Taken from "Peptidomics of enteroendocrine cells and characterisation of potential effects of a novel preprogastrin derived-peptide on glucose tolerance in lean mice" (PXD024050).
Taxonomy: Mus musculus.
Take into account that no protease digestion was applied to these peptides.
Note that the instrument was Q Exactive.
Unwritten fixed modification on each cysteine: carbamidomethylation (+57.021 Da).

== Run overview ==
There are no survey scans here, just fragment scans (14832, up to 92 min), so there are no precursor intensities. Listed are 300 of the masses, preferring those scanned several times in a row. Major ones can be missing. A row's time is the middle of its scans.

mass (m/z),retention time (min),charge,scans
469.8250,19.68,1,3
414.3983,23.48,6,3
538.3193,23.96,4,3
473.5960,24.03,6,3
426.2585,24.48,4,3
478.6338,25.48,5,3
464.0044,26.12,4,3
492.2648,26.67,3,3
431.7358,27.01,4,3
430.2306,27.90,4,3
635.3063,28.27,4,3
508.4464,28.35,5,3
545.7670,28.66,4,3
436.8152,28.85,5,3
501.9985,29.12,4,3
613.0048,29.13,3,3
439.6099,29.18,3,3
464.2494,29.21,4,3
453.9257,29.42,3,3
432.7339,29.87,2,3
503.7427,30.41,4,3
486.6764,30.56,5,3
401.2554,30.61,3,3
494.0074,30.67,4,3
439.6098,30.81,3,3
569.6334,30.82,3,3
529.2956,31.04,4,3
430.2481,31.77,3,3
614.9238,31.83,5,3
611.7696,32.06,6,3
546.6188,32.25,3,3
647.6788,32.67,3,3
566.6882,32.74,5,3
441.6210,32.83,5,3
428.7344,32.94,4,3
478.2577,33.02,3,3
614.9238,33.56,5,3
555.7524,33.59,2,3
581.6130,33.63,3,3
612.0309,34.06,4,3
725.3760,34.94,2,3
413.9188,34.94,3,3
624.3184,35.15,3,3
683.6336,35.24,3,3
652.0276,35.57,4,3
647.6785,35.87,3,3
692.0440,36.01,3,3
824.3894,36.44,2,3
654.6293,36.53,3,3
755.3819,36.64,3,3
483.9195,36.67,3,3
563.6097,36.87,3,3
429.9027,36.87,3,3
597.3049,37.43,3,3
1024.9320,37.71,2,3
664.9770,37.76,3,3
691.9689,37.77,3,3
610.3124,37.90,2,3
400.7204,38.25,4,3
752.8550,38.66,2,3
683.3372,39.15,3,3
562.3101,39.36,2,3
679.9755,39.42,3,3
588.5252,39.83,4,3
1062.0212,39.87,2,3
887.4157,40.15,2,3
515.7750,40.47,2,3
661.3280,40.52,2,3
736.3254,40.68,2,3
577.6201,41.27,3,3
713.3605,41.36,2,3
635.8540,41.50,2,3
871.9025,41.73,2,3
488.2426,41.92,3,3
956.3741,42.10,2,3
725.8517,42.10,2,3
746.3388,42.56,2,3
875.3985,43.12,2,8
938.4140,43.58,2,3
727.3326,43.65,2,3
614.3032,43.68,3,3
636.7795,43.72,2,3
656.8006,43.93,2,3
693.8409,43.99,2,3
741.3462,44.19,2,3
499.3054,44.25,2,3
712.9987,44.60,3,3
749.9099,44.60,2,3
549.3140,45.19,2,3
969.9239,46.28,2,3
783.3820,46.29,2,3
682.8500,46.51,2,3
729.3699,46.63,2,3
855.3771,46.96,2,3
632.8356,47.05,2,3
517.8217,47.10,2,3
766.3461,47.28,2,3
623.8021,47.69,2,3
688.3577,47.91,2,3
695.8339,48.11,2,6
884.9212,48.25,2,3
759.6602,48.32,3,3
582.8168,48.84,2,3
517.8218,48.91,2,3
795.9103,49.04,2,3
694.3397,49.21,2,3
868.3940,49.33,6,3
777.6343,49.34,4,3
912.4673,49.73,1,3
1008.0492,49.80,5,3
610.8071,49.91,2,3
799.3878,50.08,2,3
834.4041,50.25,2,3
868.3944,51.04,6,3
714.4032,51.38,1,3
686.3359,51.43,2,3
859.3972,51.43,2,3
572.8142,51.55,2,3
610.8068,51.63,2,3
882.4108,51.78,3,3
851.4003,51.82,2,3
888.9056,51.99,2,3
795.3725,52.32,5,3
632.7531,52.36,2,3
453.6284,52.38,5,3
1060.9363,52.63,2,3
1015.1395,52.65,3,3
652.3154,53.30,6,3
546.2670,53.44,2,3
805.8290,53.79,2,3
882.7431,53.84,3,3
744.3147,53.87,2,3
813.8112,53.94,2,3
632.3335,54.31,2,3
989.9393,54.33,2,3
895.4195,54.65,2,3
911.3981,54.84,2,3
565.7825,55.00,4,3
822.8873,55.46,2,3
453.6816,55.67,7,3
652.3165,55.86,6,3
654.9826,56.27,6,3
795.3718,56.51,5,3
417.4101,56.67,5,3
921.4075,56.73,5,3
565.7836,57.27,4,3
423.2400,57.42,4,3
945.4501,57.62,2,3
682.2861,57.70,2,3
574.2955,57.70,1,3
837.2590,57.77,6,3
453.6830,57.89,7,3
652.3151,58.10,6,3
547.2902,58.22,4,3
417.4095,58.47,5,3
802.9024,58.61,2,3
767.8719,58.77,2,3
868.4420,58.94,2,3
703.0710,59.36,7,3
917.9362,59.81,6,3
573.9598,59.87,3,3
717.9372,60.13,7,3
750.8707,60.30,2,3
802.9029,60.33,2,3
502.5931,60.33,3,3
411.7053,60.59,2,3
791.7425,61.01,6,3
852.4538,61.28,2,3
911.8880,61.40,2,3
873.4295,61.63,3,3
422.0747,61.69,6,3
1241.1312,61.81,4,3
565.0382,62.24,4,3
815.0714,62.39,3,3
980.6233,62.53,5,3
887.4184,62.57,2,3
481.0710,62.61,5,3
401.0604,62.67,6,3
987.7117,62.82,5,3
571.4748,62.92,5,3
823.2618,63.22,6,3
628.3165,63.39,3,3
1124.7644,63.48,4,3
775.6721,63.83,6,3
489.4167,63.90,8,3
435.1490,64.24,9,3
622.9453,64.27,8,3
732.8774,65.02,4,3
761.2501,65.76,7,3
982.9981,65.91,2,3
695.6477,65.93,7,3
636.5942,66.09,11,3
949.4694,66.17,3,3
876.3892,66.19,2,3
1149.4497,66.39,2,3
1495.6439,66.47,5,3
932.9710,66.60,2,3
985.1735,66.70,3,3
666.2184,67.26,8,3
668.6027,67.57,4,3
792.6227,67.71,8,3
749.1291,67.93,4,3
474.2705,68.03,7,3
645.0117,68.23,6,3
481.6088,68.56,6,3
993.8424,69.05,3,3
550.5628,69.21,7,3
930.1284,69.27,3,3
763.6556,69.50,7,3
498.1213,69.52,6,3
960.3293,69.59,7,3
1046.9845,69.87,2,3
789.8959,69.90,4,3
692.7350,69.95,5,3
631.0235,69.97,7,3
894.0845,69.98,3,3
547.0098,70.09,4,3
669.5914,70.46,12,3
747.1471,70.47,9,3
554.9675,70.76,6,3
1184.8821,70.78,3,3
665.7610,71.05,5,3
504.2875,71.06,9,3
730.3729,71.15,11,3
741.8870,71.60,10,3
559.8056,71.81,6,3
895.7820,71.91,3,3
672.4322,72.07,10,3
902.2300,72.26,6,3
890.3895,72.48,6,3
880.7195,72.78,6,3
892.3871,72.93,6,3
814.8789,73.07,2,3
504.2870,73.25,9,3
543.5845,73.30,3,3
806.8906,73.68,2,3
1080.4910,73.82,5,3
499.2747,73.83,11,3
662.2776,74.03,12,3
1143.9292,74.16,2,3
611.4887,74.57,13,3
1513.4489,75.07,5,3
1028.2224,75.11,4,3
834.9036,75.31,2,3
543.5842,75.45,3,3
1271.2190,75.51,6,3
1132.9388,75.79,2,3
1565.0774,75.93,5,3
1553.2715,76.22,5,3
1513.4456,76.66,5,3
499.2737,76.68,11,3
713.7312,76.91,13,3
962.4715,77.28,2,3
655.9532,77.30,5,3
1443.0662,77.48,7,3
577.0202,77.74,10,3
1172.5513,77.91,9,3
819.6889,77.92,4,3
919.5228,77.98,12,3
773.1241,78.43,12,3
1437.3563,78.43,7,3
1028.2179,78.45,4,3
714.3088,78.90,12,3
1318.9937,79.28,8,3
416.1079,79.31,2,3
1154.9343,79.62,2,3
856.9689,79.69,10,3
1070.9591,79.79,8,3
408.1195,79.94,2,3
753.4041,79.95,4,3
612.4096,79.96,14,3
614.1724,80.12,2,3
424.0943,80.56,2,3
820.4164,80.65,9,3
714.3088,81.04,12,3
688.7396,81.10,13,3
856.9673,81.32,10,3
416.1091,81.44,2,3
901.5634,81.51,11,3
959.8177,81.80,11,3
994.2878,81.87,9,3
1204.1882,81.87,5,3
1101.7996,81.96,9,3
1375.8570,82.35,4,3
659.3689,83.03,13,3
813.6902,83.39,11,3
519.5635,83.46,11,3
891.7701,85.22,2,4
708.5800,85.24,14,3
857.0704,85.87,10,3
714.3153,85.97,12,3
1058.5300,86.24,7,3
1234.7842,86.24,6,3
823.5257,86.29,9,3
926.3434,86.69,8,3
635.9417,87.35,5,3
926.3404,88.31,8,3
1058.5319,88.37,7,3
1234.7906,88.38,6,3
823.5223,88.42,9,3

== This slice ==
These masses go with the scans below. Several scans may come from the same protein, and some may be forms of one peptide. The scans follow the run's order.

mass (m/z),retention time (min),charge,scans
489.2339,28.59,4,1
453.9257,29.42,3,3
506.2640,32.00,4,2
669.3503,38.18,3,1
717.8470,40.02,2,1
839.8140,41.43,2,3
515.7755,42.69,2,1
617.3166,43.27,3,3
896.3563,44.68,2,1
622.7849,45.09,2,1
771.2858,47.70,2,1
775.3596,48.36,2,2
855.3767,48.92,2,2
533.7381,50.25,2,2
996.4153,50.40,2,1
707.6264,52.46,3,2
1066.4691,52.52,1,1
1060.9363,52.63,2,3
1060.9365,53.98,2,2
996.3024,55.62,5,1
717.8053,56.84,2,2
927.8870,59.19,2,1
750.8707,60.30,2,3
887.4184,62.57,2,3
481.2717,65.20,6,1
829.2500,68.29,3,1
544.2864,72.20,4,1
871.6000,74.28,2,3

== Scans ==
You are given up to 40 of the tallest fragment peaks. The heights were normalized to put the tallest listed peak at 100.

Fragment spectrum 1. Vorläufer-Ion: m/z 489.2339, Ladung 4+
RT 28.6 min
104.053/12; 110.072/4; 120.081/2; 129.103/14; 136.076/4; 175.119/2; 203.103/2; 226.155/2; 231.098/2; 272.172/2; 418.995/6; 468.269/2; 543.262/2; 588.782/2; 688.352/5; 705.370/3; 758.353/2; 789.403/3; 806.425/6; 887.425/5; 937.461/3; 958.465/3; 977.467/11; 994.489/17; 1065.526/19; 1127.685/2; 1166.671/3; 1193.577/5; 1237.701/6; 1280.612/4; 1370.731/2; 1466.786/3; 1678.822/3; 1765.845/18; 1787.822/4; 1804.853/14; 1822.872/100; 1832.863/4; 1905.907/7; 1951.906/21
Explained peaks: [(104.053, "imm(M)"), (136.076, "imm(Y)"), (175.119, "y1"), (272.172, "y2"), (468.269, "y4-NH3"), (588.782, "y11-NH3++"), (688.352, "y6-NH3"), (705.370, "y6"), (789.403, "y7-NH3"), (806.425, "y7"), (937.461, "y8"), (977.467, "y9-NH3"), (994.489, "y9"), (1065.526, "y10"), (1193.577, "y11"), (1280.612, "y12"), (1678.822, "y16"), (1765.845, "y17"), (1804.853, "y18-H2O"), (1822.872, "y18")]
ID: MGSNRGASQAGMTGYGRPR
Confidence in the match: 99%
Source protein: Transgelin (Tagln, P37804)

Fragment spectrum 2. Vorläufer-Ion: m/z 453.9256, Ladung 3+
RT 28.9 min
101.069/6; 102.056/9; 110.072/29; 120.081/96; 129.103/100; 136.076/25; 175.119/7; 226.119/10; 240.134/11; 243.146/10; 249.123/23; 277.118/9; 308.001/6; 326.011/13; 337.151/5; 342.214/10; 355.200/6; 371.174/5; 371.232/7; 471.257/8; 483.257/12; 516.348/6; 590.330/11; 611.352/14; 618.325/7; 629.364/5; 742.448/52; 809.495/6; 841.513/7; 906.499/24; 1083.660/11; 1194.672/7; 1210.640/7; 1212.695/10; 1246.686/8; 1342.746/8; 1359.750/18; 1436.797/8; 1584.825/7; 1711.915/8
Explained peaks: [(101.069, "imm(Q)"), (102.056, "imm(E)"), (120.081, "imm(F)"), (249.123, "a2"), (277.118, "b2"), (342.214, "int. NKV"), (355.200, "int. PEK"), (371.232, "y3-NH3"), (471.257, "int. ENKV"), (483.257, "int. PEKQ"), (516.348, "y4"), (590.330, "a5"), (611.352, "int. PEKQK"), (618.325, "b5"), (742.448, "y6"), (841.513, "y7"), (1083.660, "y9"), (1194.672, "y10-H2O"), (1212.695, "y10")]
ID: FENKVPEKQKL
Confidence in the match: 95%
Source protein: Cytochrome c oxidase subunit 7A2, mitochondrial (Cox7a2, P48771)

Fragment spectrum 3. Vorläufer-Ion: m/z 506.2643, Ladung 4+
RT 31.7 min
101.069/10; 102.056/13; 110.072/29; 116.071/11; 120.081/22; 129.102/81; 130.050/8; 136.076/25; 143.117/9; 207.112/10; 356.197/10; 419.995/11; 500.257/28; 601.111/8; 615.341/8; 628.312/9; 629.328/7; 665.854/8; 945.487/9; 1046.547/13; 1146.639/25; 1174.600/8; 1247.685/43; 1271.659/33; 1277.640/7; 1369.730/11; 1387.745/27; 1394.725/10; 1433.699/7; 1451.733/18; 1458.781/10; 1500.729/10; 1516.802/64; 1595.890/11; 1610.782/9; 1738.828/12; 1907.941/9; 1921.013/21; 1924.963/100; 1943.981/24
Explained peaks: [(136.076, "imm(Y)"), (500.257, "b5"), (615.341, "y11-H2O++"), (628.312, "b7"), (1146.639, "y10"), (1247.685, "y11"), (1387.745, "y13-CH4SO"), (1394.725, "y12"), (1451.733, "y13"), (1458.781, "y14-CH4SO")]
ID: RGASQAGM[Oxidation]TGYGRPRQIIS
Confidence in the match: 90%
Source protein: Transgelin (Tagln, P37804)

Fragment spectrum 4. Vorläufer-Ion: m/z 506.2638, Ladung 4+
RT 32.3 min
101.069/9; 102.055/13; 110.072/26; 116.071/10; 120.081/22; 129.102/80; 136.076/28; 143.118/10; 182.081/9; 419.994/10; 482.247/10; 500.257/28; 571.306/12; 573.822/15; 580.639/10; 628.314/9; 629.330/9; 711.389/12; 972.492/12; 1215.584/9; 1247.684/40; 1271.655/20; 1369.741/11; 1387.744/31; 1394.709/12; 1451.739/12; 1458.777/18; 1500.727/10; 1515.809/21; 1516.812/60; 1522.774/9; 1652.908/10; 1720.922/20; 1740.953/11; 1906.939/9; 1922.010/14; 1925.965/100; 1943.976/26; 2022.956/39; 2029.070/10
Same precursor as scan 3. The peaks in common include scan 3's b5, b7, y11, y12 and y13.
Explained peaks: [(101.069, "imm(Q)"), (136.076, "imm(Y)"), (482.247, "b5-H2O"), (500.257, "b5"), (573.822, "y10++"), (628.314, "b7"), (1247.684, "y11"), (1387.744, "y13-CH4SO"), (1394.709, "y12"), (1451.739, "y13"), (1458.777, "y14-CH4SO"), (1522.774, "y14")]
ID: RGASQAGM[Oxidation]TGYGRPRQIIS
Confidence in the match: 90%
Source protein: Transgelin (Tagln, P37804)

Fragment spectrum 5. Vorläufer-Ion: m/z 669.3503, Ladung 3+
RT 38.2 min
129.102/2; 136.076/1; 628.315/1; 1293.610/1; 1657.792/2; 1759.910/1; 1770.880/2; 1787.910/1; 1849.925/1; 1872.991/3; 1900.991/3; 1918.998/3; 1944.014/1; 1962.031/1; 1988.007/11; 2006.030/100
Explained peaks: [(136.076, "imm(Y)"), (628.315, "b7"), (1293.610, "b13"), (1657.792, "b16-NH3"), (1759.910, "a17"), (1770.880, "b17-NH3"), (1787.910, "b17"), (1849.925, "y18"), (1872.991, "a18"), (1900.991, "b18"), (2006.030, "parent")]
ID: RGASQAGMTGYGRPRQIIS
Confidence in the match: 90%
Source protein: Transgelin (Tagln, P37804)

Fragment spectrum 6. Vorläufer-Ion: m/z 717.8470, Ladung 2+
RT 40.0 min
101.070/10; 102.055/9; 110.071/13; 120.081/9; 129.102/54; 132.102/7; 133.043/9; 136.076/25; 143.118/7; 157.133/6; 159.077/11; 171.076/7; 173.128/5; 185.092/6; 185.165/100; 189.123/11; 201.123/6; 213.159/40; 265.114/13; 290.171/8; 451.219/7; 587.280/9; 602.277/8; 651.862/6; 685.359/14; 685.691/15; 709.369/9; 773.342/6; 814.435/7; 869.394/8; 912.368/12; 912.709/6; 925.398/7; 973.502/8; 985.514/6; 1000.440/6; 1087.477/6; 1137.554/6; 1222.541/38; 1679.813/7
Explained peaks: [(132.102, "y1"), (133.043, "imm(C(cam))"), (185.165, "a2"), (189.123, "y2"), (213.159, "b2"), (290.171, "y3"), (814.435, "b8"), (1222.541, "y12")]
ID: VISGDKVDGNCTGL
Confidence in the match: 75%
Also possible: VISGDKVDGNCTGI - 15%
The I/L forms fit the peaks equally well.
Source protein: Pancreatic alpha-amylase 2a5 (Amy2a5, P00688) (or a close relative)

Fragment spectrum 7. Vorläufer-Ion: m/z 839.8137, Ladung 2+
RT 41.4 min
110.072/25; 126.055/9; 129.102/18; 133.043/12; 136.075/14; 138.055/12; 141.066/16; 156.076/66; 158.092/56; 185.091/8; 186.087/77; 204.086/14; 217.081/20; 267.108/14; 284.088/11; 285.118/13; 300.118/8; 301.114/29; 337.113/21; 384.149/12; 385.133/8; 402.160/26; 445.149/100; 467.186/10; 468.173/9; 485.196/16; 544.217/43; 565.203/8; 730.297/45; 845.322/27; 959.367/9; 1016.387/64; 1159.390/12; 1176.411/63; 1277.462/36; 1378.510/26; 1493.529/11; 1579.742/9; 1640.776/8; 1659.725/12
Explained peaks: [(110.072, "imm(H)"), (133.043, "imm(C(cam))"), (156.076, "y1"), (158.092, "a2"), (186.087, "b2"), (217.081, "int. DT"), (267.108, "y2-H2O"), (284.088, "b3-NH3"), (285.118, "y2"), (301.114, "b3"), (384.149, "b4-H2O"), (385.133, "b4-NH3"), (402.160, "b4"), (445.149, "y3"), (485.196, "b5-H2O"), (544.217, "y4"), (730.297, "y5"), (845.322, "y6"), (959.367, "y7"), (1016.387, "y8"), (1159.390, "y9-NH3"), (1176.411, "y9"), (1277.462, "y10"), (1378.510, "y11"), (1493.529, "y12")]
ID: NADTTCGNDWVCEH
Confidence in the match: 99%
Source protein: Pancreatic alpha-amylase 2a5 (Amy2a5, P00688)

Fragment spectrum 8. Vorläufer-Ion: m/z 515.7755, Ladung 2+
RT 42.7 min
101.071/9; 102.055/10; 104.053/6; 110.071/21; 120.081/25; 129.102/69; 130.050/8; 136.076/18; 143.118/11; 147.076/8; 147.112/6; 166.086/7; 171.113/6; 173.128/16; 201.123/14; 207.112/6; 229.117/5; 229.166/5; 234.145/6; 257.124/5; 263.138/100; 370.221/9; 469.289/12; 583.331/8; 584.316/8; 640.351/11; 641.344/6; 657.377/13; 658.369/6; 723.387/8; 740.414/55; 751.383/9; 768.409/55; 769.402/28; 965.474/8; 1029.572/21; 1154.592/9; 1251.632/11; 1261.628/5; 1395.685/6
Explained peaks: [(101.071, "imm(Q)"), (120.081, "imm(F)"), (166.086, "y1"), (263.138, "y2"), (370.221, "b3"), (469.289, "b4"), (583.331, "b5"), (640.351, "b6"), (740.414, "a7"), (751.383, "b7-NH3"), (768.409, "b7")]
ID: RNVVNGQPF
Confidence in the match: 95%
Source protein: Pancreatic alpha-amylase 2a5 (Amy2a5, P00688) (or a close relative)

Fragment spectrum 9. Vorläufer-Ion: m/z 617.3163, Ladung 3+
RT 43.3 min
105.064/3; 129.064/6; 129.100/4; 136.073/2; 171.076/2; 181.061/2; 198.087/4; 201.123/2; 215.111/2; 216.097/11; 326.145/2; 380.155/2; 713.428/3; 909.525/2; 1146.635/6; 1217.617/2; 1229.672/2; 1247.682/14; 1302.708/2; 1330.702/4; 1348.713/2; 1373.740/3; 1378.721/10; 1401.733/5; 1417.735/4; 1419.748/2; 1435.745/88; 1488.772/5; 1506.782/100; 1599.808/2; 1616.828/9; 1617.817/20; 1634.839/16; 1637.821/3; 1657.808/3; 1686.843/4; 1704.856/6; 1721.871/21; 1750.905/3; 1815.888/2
Explained peaks: [(129.064, "b2"), (136.073, "imm(Y)"), (198.087, "b3-H2O"), (201.123, "y2-H2O"), (216.097, "b3"), (326.145, "b4-H2O"), (713.428, "y6"), (909.525, "y8-NH3"), (1146.635, "y10"), (1229.672, "y11-H2O"), (1247.682, "y11"), (1378.721, "y12"), (1417.735, "y13-H2O"), (1435.745, "y13"), (1488.772, "y14-H2O"), (1506.782, "y14"), (1616.828, "y15-H2O"), (1617.817, "y15-NH3"), (1634.839, "y15"), (1704.856, "y16-NH3"), (1721.871, "y16")]
ID: GASQAGMTGYGRPRQIIS
Confidence in the match: 90%
Source protein: Transgelin (Tagln, P37804)

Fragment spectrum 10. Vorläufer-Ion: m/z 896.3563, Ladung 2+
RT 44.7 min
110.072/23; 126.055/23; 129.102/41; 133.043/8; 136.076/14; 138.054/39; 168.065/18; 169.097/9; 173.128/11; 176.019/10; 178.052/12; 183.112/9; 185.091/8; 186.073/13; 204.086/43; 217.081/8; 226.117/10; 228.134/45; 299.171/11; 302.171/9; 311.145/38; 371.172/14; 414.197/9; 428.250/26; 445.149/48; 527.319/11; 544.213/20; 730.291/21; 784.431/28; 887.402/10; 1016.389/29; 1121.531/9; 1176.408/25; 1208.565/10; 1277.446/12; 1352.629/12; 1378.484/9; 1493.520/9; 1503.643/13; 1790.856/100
Relative to scan 7, the neutral mass is about 113.09 Da heavier. The peaks in common include scan 7's y3, y4, y5, y8, y9, y10, y11 and y12. Shifted by that mass: that scan's b2 to 299.171 (b3 here), b3 to 414.197 (b4 here).
Explained peaks: [(110.072, "imm(H)"), (133.043, "imm(C(cam))"), (228.134, "b2"), (299.171, "b3"), (414.197, "b4"), (445.149, "y3"), (544.213, "y4"), (730.291, "y5"), (1016.389, "y8"), (1176.408, "y9"), (1277.446, "y10"), (1378.484, "y11"), (1493.520, "y12")]
ID: INADTTCGNDWVCEH
Confidence in the match: 99%
Source protein: Pancreatic alpha-amylase 2a5 (Amy2a5, P00688)

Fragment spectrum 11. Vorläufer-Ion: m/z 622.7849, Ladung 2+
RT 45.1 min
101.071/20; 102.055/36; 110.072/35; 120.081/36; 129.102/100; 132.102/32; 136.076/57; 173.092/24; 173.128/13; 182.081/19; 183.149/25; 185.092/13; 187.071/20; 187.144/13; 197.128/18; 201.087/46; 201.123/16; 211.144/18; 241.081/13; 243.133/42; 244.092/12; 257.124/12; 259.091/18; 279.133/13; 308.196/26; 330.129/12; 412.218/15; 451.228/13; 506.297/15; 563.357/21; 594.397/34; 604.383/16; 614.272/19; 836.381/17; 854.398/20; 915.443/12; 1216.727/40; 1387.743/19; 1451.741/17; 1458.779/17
Explained peaks: [(101.071, "imm(Q)"), (102.055, "imm(E)"), (132.102, "y1"), (173.092, "a2"), (201.087, "b2"), (243.133, "y2-H2O"), (330.129, "b3"), (614.272, "parent-NH3++"), (915.443, "y9")]
ID: AEEPSVQGGEEL
Confidence in the match: 90%
Source protein: Chloride intracellular channel protein 6 (Clic6, Q8BHB9)

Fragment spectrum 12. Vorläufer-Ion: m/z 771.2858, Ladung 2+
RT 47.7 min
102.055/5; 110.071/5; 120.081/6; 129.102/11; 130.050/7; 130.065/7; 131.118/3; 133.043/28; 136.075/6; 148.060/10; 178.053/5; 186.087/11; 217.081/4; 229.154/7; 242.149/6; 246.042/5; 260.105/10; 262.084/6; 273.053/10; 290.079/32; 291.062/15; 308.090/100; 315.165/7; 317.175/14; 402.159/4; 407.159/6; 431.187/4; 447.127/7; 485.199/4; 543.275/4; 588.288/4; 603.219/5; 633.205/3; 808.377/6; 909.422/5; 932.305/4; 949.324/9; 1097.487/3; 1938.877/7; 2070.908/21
Relative to scan 7, this peptide measures about 137.06 Da lighter. The peaks in common include that scan's b2 and b4. Shifted by that mass: scan 7's y2 to 148.060 (y1 here), y3 to 308.090 (y2 here), y4 to 407.159 (y3 here).
Explained peaks: [(102.055, "imm(E)"), (130.050, "y1-H2O"), (133.043, "imm(C(cam))"), (148.060, "y1"), (186.087, "b2"), (217.081, "int. DT"), (260.105, "int. VC"), (262.084, "int. TC"), (290.079, "y2-H2O"), (308.090, "y2"), (402.159, "b4"), (407.159, "y3"), (447.127, "int. CGND"), (485.199, "b5-H2O"), (932.305, "b9-NH3"), (949.324, "b9")]
ID: NADTTCGNDWVCE
Confidence in the match: 99%
Source protein: Pancreatic alpha-amylase 2a5 (Amy2a5, P00688)

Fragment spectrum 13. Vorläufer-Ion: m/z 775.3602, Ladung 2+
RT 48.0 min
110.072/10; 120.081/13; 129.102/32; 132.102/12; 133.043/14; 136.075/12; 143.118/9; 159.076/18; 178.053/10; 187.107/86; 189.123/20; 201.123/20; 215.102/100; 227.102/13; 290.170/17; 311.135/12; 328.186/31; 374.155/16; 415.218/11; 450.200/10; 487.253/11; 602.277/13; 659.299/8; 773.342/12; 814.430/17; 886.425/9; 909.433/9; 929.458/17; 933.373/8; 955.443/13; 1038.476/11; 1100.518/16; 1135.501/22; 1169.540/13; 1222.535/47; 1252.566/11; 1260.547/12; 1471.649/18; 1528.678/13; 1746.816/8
Explained peaks: [(132.102, "y1"), (133.043, "imm(C(cam))"), (159.076, "int. TG"), (187.107, "a2"), (189.123, "y2"), (201.123, "int. IS"), (215.102, "b2"), (290.170, "y3"), (328.186, "b3"), (415.218, "b4"), (450.200, "y4"), (814.430, "b8"), (929.458, "b9"), (1100.518, "b11"), (1135.501, "y11"), (1222.535, "y12"), (1260.547, "b12")]
ID: DVISGDKVDGNCTGL
Confidence in the match: 80%
Also possible: DVISGDKVDGNCTGI - 20%
The I/L forms fit the peaks equally well.
Source protein: Pancreatic alpha-amylase 2a5 (Amy2a5, P00688) (or a close relative)

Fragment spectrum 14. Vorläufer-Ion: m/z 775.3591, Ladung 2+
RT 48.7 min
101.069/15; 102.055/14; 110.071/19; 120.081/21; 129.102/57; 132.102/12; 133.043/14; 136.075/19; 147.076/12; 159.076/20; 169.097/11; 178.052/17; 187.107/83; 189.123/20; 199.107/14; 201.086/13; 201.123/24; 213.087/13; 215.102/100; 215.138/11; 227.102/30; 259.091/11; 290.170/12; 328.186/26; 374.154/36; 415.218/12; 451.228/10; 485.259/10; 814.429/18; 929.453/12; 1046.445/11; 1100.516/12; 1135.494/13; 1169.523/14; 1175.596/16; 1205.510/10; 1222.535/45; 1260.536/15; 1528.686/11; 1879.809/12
Explained peaks: [(132.102, "y1"), (133.043, "imm(C(cam))"), (159.076, "int. TG"), (187.107, "a2"), (189.123, "y2"), (201.123, "int. IS"), (215.102, "b2"), (290.170, "y3"), (328.186, "b3"), (415.218, "b4"), (814.429, "b8"), (929.453, "b9"), (1100.516, "b11"), (1135.494, "y11"), (1205.510, "y12-NH3"), (1222.535, "y12")]
ID: DVISGDKVDGNCTGL
Confidence in the match: 80%
Also possible: DVISGDKVDGNCTGI - 20%
The I/L forms fit the peaks equally well.
Source protein: Pancreatic alpha-amylase 2a5 (Amy2a5, P00688) (or a close relative)

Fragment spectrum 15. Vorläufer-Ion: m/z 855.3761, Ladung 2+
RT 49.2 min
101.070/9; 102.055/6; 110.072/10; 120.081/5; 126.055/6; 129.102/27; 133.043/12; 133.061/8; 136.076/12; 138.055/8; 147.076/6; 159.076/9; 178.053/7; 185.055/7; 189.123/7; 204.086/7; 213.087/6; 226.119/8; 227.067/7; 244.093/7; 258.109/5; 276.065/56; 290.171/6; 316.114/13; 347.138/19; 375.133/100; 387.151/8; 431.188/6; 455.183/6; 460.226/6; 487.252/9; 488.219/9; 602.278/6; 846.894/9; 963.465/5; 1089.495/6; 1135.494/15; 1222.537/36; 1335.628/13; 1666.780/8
Explained peaks: [(133.043, "a1"), (159.076, "int. TG"), (189.123, "y2"), (276.065, "b2"), (290.171, "y3"), (347.138, "a3"), (375.133, "b3"), (460.226, "a4"), (488.219, "b4"), (963.465, "y9"), (1089.495, "b10"), (1135.494, "y11"), (1222.537, "y12"), (1335.628, "y13")]
ID: CDVISGDKVDGNCTGL
Confidence in the match: 80%
Also possible: CDVISGDKVDGNCTGI - 20%
The I/L forms fit the peaks equally well.
Source protein: Pancreatic alpha-amylase 2a5 (Amy2a5, P00688) (or a close relative)

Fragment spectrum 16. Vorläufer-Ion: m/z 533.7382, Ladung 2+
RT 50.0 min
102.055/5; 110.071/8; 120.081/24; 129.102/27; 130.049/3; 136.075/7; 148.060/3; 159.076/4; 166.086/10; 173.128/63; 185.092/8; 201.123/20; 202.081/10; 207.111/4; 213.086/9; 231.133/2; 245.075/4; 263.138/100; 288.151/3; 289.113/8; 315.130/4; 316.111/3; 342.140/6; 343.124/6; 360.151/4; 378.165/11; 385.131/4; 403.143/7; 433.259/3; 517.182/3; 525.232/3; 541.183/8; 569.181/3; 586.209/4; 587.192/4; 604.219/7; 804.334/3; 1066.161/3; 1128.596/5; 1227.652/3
Explained peaks: [(102.055, "imm(E)"), (120.081, "imm(F)"), (159.076, "int. SA"), (166.086, "y1"), (173.128, "a2"), (185.092, "int. DP-CO"), (201.123, "b2"), (202.081, "int. SN"), (213.086, "int. DP"), (245.075, "int. ED"), (263.138, "y2"), (288.151, "b3"), (289.113, "int. SNS"), (316.111, "int. AED"), (360.151, "y3-H2O"), (378.165, "y3"), (403.143, "int. SAED"), (804.334, "b8")]
ID: SISNSAEDPF
Confidence in the match: 98%
Source protein: Pancreatic alpha-amylase 2a5 (Amy2a5, P00688) (or a close relative)

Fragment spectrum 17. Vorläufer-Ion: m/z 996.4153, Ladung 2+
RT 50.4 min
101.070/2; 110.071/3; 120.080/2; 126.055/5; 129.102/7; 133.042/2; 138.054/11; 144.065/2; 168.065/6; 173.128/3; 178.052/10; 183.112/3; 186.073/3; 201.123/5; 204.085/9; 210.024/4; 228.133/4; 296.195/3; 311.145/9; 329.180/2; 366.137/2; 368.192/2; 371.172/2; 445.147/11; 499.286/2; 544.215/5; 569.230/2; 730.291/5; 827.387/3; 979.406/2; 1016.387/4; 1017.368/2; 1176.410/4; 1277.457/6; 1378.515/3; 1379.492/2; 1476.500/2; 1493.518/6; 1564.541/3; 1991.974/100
Compared with scan 10, the neutral mass is about 200.12 Da heavier. The peaks in common include scan 10's y3, y4, y5, y8, y9, y10 and y12. Shifted by that mass: that scan's b3 to 499.286 (b5 here).
Explained peaks: [(110.071, "imm(H)"), (133.042, "imm(C(cam))"), (173.128, "a2"), (183.112, "b2-H2O"), (201.123, "b2"), (296.195, "b3-H2O"), (329.180, "int. TIN"), (445.147, "y3"), (499.286, "b5"), (544.215, "y4"), (730.291, "y5"), (1016.387, "y8"), (1176.410, "y9"), (1277.457, "y10"), (1378.515, "y11"), (1476.500, "y12-NH3"), (1493.518, "y12"), (1564.541, "y13")]
ID: VTINADTTCGNDWVCEH
Confidence in the match: 99%
Source protein: Pancreatic alpha-amylase 2a5 (Amy2a5, P00688)

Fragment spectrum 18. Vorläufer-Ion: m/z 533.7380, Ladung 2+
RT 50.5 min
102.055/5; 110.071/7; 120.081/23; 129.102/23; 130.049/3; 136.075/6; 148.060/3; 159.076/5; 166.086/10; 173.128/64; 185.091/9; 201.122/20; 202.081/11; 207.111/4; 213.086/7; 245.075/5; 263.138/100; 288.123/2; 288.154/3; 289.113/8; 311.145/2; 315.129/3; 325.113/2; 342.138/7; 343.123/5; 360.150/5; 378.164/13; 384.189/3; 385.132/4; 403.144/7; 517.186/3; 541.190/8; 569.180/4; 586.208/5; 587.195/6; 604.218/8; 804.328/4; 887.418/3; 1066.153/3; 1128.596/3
The same precursor as scan 16. Shared peaks include that scan's b2, b3, b8, y1, y2 and y3.
Explained peaks: [(102.055, "imm(E)"), (120.081, "imm(F)"), (159.076, "int. SA"), (166.086, "y1"), (173.128, "a2"), (185.091, "int. DP-CO"), (201.122, "b2"), (202.081, "int. SN"), (213.086, "int. DP"), (245.075, "int. ED"), (263.138, "y2"), (288.154, "b3"), (289.113, "int. SNS"), (360.150, "y3-H2O"), (378.164, "y3"), (384.189, "b4-H2O"), (403.144, "int. SAED"), (804.328, "b8")]
ID: SISNSAEDPF
Confidence in the match: 99%
Source protein: Pancreatic alpha-amylase 2a5 (Amy2a5, P00688) (or a close relative)

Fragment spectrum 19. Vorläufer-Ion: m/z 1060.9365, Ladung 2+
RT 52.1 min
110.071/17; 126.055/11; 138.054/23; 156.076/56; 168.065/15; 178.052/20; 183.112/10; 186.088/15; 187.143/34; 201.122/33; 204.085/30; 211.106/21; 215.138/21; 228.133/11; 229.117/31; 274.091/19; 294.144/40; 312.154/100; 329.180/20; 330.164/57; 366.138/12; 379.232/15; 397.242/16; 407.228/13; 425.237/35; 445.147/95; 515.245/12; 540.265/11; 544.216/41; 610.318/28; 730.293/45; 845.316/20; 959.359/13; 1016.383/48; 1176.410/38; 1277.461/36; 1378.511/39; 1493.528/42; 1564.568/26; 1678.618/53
Against scan 17, the neutral mass is about 129.04 Da heavier. Recurring here: that scan's y4, y5, y8, y9, y10, y11, y12 and y13. Moved by the same mass: scan 17's b2 to 330.164 (b3 here).
Explained peaks: [(110.071, "imm(H)"), (156.076, "y1"), (186.088, "int. NA"), (187.143, "int. TI-CO"), (201.122, "a2"), (211.106, "b2-H2O"), (215.138, "int. TI"), (228.133, "int. IN"), (229.117, "b2"), (312.154, "b3-H2O"), (329.180, "int. TIN"), (330.164, "b3"), (425.237, "b4-H2O"), (445.147, "y3"), (540.265, "b5-NH3"), (544.216, "y4"), (610.318, "b6-H2O"), (730.293, "y5"), (845.316, "y6"), (959.359, "y7"), (1016.383, "y8"), (1176.410, "y9"), (1277.461, "y10"), (1378.511, "y11"), (1493.528, "y12"), (1564.568, "y13"), (1678.618, "y14")]
ID: EVTINADTTCGNDWVCEH
Confidence in the match: 99%
Source protein: Pancreatic alpha-amylase 2a5 (Amy2a5, P00688)

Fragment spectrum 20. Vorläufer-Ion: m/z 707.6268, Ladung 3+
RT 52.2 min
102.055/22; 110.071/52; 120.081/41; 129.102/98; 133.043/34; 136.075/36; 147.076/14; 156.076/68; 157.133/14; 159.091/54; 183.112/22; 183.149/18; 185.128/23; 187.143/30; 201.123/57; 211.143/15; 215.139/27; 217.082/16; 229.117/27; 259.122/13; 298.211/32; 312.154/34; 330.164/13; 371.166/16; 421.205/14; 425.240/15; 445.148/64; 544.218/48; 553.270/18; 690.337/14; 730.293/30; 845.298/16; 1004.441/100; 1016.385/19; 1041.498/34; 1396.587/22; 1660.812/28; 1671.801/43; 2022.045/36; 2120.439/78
Same neutral mass as scan 19, at another charge and at about the same time. The peaks in common include scan 19's b2, b3, y1, y3, y4, y5 and y8.
Explained peaks: [(102.055, "a1"), (110.071, "imm(H)"), (133.043, "imm(C(cam))"), (156.076, "y1"), (159.091, "imm(W)"), (201.123, "a2"), (229.117, "b2"), (312.154, "b3-H2O"), (330.164, "b3"), (425.240, "b4-H2O"), (445.148, "y3"), (544.218, "y4"), (730.293, "y5"), (1016.385, "y8")]
ID: EVTINADTTCGNDWVCEH
Confidence in the match: 90%
Source protein: Pancreatic alpha-amylase 2a5 (Amy2a5, P00688)

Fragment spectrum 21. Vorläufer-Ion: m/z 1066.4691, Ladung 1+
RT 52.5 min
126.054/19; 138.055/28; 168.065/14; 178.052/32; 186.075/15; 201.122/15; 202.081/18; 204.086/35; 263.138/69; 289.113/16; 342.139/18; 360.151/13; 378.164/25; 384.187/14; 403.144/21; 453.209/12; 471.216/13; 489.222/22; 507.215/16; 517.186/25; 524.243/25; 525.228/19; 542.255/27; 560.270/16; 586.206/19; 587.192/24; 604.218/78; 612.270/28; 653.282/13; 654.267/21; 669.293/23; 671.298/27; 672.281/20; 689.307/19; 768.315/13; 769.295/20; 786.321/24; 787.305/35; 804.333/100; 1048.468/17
Same neutral mass as scan 16, in a different charge state, but 3 min later. The peaks in common include that scan's b2, b8, y2 and y3.
Explained peaks: [(201.122, "b2"), (202.081, "int. SN"), (263.138, "y2"), (289.113, "int. SNS"), (360.151, "y3-H2O"), (378.164, "y3"), (403.144, "int. SAED"), (471.216, "b5-H2O"), (542.255, "b6-H2O"), (560.270, "b6"), (671.298, "b7-H2O"), (672.281, "b7-NH3"), (689.307, "b7"), (786.321, "b8-H2O"), (787.305, "b8-NH3"), (804.333, "b8")]
ID: SISNSAEDPF
Confidence in the match: 99%
Source protein: Pancreatic alpha-amylase 2a5 (Amy2a5, P00688) (or a close relative)

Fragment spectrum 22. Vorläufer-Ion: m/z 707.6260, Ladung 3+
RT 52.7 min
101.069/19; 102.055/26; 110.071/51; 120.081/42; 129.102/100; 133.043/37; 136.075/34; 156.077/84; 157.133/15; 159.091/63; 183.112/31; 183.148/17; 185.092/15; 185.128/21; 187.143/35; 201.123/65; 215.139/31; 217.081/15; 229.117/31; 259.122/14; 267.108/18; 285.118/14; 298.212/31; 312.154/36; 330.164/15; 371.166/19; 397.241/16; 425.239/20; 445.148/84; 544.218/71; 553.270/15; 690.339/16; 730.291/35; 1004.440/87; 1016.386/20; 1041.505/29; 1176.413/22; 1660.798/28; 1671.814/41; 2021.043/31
Same neutral mass as scan 19, at another charge. The peaks in common include that scan's b2, b3, y1, y3, y4, y5, y8 and y9.
Explained peaks: [(102.055, "a1"), (110.071, "imm(H)"), (133.043, "imm(C(cam))"), (156.077, "y1"), (159.091, "imm(W)"), (187.143, "int. TI-CO"), (201.123, "a2"), (215.139, "int. TI"), (217.081, "int. DT"), (229.117, "b2"), (267.108, "y2-H2O"), (285.118, "y2"), (312.154, "b3-H2O"), (330.164, "b3"), (425.239, "b4-H2O"), (445.148, "y3"), (544.218, "y4"), (730.291, "y5"), (1016.386, "y8"), (1176.413, "y9")]
ID: EVTINADTTCGNDWVCEH
Confidence in the match: 99%
Source protein: Pancreatic alpha-amylase 2a5 (Amy2a5, P00688)

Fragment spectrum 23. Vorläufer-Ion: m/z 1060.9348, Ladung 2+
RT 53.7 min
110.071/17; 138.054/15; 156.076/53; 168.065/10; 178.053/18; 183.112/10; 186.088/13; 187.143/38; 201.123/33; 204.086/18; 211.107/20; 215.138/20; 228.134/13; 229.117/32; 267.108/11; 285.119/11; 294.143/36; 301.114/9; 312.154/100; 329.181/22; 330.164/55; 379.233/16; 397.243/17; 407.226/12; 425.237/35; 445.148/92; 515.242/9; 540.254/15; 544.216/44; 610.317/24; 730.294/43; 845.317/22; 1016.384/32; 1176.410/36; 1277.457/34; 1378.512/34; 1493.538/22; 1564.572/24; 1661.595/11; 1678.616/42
The same neutral mass as scan 22, in a different charge state. The peaks in common include that scan's b3, y1, y2, y3, y4, y5, y8 and y9.
Explained peaks: [(110.071, "imm(H)"), (156.076, "y1"), (186.088, "int. NA"), (187.143, "int. TI-CO"), (201.123, "a2"), (211.107, "b2-H2O"), (215.138, "int. TI"), (228.134, "int. IN"), (229.117, "b2"), (267.108, "y2-H2O"), (285.119, "y2"), (301.114, "int. NAD"), (312.154, "b3-H2O"), (329.181, "int. TIN"), (330.164, "b3"), (425.237, "b4-H2O"), (445.148, "y3"), (544.216, "y4"), (610.317, "b6-H2O"), (730.294, "y5"), (845.317, "y6"), (1016.384, "y8"), (1176.410, "y9"), (1277.457, "y10"), (1378.512, "y11"), (1493.538, "y12"), (1564.572, "y13"), (1661.595, "y14-NH3"), (1678.616, "y14")]
ID: EVTINADTTCGNDWVCEH
Confidence in the match: 99%
Source protein: Pancreatic alpha-amylase 2a5 (Amy2a5, P00688)

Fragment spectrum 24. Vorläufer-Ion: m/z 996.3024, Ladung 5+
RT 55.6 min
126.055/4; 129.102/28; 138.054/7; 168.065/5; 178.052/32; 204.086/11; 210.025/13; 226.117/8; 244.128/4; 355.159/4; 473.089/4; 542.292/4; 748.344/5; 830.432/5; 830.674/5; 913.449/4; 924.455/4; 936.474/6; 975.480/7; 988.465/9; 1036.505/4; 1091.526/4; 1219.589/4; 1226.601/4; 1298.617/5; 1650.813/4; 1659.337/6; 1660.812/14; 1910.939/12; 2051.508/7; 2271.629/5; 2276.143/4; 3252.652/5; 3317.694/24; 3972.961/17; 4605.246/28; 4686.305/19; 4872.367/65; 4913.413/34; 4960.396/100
Explained peaks: none made
ID: none found

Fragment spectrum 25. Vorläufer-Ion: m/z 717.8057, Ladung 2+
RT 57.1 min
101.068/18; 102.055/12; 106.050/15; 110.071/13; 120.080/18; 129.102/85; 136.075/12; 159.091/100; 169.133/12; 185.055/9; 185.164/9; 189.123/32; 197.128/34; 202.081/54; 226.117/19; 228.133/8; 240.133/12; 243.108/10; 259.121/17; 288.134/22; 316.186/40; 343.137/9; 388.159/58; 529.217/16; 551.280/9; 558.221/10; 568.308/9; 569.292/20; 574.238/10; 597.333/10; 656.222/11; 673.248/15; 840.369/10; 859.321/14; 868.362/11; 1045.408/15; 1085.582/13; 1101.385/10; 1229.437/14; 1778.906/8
Explained peaks: [(159.091, "imm(W)"), (185.055, "b2-NH3"), (189.123, "y2"), (202.081, "b2"), (388.159, "b3"), (574.238, "b4"), (1101.385, "b9-NH3"), (1229.437, "b10-NH3")]
ID: SNWWDNNSNQVA
Confidence in the match: 90%
Source protein: Pancreatic alpha-amylase 2a5 (Amy2a5, P00688)

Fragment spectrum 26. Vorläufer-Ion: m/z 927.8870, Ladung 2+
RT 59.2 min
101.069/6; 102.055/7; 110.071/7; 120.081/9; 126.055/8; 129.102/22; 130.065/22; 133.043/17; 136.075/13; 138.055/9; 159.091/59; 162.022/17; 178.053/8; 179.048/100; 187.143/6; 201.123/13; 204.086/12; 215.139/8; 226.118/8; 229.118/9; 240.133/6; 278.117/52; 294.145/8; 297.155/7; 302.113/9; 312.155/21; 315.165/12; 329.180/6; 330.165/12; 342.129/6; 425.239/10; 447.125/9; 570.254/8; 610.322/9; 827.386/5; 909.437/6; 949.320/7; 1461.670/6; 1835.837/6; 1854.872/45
Against scan 23, this peptide measures about 266.10 Da lighter. Recurring here: scan 23's b2 and b3. Moved by the same mass: that scan's y3 to 179.048 (y1 here), y4 to 278.117 (y2 here).
Explained peaks: [(102.055, "a1"), (133.043, "imm(C(cam))"), (159.091, "imm(W)"), (179.048, "y1"), (187.143, "int. TI-CO"), (201.123, "a2"), (215.139, "int. TI"), (229.118, "b2"), (278.117, "y2"), (302.113, "int. DW"), (312.155, "b3-H2O"), (329.180, "int. TIN"), (330.165, "b3"), (425.239, "b4-H2O"), (610.322, "b6-H2O"), (827.386, "b8-NH3")]
ID: EVTINADTTCGNDWVC
Confidence in the match: 90%
Source protein: Pancreatic alpha-amylase 2a5 (Amy2a5, P00688)

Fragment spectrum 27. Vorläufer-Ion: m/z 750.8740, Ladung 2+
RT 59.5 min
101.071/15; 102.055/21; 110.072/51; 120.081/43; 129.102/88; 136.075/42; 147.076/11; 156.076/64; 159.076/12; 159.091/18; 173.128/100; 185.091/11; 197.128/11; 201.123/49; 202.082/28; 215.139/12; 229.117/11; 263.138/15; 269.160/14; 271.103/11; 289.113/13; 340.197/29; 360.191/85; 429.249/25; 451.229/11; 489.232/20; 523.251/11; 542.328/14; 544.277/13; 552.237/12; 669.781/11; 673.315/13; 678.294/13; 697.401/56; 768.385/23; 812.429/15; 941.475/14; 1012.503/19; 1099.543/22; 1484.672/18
Relative to scan 16, the neutral mass is about 434.27 Da heavier. The peaks in common include scan 16's b2. Shifted by that mass: that scan's y2 to 697.401 (y6 here), y3 to 812.429 (y7 here).
Explained peaks: [(102.055, "imm(E)"), (110.072, "imm(H)"), (120.081, "imm(F)"), (156.076, "y1"), (159.076, "int. SA"), (173.128, "a2"), (201.123, "b2"), (202.082, "int. SN"), (269.160, "y2"), (271.103, "int. SNS-H2O"), (289.113, "int. SNS"), (340.197, "y3"), (429.249, "int. PFIA"), (489.232, "b5"), (542.328, "int. PFIAI"), (697.401, "y6"), (812.429, "y7"), (941.475, "y8"), (1012.503, "y9"), (1099.543, "y10")]
ID: SISNSAEDPFIAIH
Confidence in the match: 90%
Source protein: Pancreatic alpha-amylase 2a5 (Amy2a5, P00688) (or a close relative)

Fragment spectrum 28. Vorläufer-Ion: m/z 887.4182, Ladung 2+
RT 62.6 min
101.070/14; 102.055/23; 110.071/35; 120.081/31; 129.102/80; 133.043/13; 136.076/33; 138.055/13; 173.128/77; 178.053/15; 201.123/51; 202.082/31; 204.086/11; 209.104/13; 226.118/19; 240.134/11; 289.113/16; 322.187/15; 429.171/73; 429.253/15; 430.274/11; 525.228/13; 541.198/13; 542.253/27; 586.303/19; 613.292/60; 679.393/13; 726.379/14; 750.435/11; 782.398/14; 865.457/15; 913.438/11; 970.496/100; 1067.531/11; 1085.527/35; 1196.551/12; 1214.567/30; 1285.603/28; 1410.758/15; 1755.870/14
Relative to scan 27, the neutral mass is about 273.09 Da heavier. Shared peaks include that scan's b2. Moved by the same mass: scan 27's y1 to 429.171 (y4 here), y2 to 542.253 (y5 here), y3 to 613.292 (y6 here), y6 to 970.496 (y9 here), y7 to 1085.527 (y10 here).
Explained peaks: [(102.055, "imm(E)"), (110.071, "imm(H)"), (120.081, "imm(F)"), (173.128, "a2"), (201.123, "b2"), (202.082, "int. SN"), (209.104, "int. HA"), (289.113, "int. SNS"), (322.187, "int. AIH"), (429.171, "y4"), (542.253, "y5"), (613.292, "y6"), (679.393, "int. PFIAIH"), (726.379, "y7"), (970.496, "y9"), (1085.527, "y10"), (1196.551, "y11-H2O"), (1214.567, "y11"), (1285.603, "y12")]
ID: SISNSAEDPFIAIHADS
Confidence in the match: 99%
Source protein: Pancreatic alpha-amylase 2a5 (Amy2a5, P00688)

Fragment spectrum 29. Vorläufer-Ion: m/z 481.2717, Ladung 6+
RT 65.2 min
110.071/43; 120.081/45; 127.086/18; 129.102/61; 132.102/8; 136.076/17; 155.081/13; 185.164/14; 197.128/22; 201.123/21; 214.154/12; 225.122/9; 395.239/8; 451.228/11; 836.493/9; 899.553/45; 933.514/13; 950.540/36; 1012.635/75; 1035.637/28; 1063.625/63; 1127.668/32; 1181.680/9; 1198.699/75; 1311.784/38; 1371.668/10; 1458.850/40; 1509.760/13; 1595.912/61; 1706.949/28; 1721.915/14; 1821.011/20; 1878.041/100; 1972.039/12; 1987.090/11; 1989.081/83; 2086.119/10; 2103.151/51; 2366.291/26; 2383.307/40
Explained peaks: none made
ID: none found

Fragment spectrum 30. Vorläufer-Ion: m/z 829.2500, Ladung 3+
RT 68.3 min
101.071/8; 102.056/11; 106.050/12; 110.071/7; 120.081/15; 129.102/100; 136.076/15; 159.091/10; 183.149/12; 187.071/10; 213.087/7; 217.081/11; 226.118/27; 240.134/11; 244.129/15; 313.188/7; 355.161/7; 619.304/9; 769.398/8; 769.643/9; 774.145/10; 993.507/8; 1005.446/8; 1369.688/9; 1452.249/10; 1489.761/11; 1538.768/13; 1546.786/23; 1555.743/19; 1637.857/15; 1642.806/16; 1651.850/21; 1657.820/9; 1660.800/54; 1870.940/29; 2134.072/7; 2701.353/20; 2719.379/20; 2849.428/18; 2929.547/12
Explained peaks: none made
ID: no confident match

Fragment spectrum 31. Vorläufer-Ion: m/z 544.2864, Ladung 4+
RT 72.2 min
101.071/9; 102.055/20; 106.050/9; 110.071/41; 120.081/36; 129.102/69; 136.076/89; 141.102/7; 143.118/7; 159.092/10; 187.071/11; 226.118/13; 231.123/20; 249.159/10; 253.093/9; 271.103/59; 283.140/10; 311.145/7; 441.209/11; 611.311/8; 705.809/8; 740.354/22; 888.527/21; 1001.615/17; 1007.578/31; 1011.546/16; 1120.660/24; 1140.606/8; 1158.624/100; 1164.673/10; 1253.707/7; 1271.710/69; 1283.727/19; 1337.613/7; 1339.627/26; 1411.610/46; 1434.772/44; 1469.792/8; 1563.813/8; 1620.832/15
Explained peaks: [(101.071, "imm(Q)"), (102.055, "imm(E)"), (110.071, "imm(H)"), (120.081, "imm(F)"), (136.076, "imm(Y)"), (141.102, "a2"), (187.071, "int. GE"), (226.118, "int. PQ"), (253.093, "y2-H2O"), (271.103, "y2"), (283.140, "int. PQG"), (441.209, "b5"), (611.311, "b7"), (740.354, "b8"), (1011.546, "y8"), (1140.606, "y9-H2O"), (1158.624, "y9"), (1253.707, "y10-H2O"), (1271.710, "y10"), (1434.772, "y11"), (1563.813, "y12"), (1620.832, "y13")]
ID: APQGSLGEYLFERLTLKHD
Confidence in the match: 90%
Source protein: Ferritin light chain 1 (Ftl1, P29391)

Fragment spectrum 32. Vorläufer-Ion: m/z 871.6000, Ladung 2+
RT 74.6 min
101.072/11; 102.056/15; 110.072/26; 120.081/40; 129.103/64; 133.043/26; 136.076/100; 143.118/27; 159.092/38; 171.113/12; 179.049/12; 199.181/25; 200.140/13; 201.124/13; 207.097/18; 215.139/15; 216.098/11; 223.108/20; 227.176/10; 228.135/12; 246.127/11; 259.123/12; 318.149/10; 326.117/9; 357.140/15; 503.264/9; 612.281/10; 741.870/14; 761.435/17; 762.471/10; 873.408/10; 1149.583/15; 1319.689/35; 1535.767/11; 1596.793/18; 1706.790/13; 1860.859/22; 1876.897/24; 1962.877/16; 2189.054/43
Explained peaks: none made
ID: no reliable match

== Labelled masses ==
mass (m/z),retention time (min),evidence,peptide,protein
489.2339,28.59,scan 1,MGSNRGASQAGMTGYGRPR,Tagln
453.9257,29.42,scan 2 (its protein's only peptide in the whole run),FENKVPEKQKL,Cox7a2 (rests on one peptide)
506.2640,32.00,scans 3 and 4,RGASQAGM[Oxidation]TGYGRPRQIIS,Tagln
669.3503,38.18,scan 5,RGASQAGMTGYGRPRQIIS,Tagln
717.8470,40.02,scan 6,VISGDKVDGNCTGL (I or L uncertain),Amy2a5 (or a close relative)
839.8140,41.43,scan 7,NADTTCGNDWVCEH,Amy2a5
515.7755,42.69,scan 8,RNVVNGQPF,Amy2a5 (or a close relative)
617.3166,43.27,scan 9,GASQAGMTGYGRPRQIIS,Tagln
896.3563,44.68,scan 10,INADTTCGNDWVCEH,Amy2a5
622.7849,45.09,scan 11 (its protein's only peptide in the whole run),AEEPSVQGGEEL,Clic6 (rests on one peptide)
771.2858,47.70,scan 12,NADTTCGNDWVCE,Amy2a5
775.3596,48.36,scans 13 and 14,DVISGDKVDGNCTGL (I or L uncertain),Amy2a5 (or a close relative)
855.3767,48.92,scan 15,CDVISGDKVDGNCTGL (I or L uncertain),Amy2a5 (or a close relative)
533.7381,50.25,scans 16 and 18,SISNSAEDPF,Amy2a5 (or a close relative)
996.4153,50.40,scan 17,VTINADTTCGNDWVCEH,Amy2a5
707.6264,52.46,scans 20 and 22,EVTINADTTCGNDWVCEH,Amy2a5
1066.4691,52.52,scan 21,SISNSAEDPF,Amy2a5 (or a close relative)
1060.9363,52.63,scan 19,EVTINADTTCGNDWVCEH,Amy2a5
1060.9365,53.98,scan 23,EVTINADTTCGNDWVCEH,Amy2a5
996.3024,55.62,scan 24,unassigned,-
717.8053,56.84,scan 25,SNWWDNNSNQVA,Amy2a5
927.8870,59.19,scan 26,EVTINADTTCGNDWVC,Amy2a5
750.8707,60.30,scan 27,SISNSAEDPFIAIH,Amy2a5 (or a close relative)
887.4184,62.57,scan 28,SISNSAEDPFIAIHADS,Amy2a5
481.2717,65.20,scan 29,unassigned,-
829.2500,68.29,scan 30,unassigned,-
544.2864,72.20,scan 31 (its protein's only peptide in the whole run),APQGSLGEYLFERLTLKHD,Ftl1 (rests on one peptide)
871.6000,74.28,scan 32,unassigned,-

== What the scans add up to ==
- Scans 1, 3, 4, 5 and 9: 3 peptides of Transgelin (Tagln, P37804). These scans cover residues 179-201 of its 201 residues.
- Scans 6, 7, 8, 10, 12, 13, 14, 15, 16, 17, 18, 19, 20, 21, 22, 23, 25, 26, 27 and 28: 14 peptides of Pancreatic alpha-amylase 2a5 (Amy2a5, P00688). These scans cover residues 381-398, 410-430, 462-477 and 490-506 of its 508 residues. 6 of the peptides could also come from a close relative.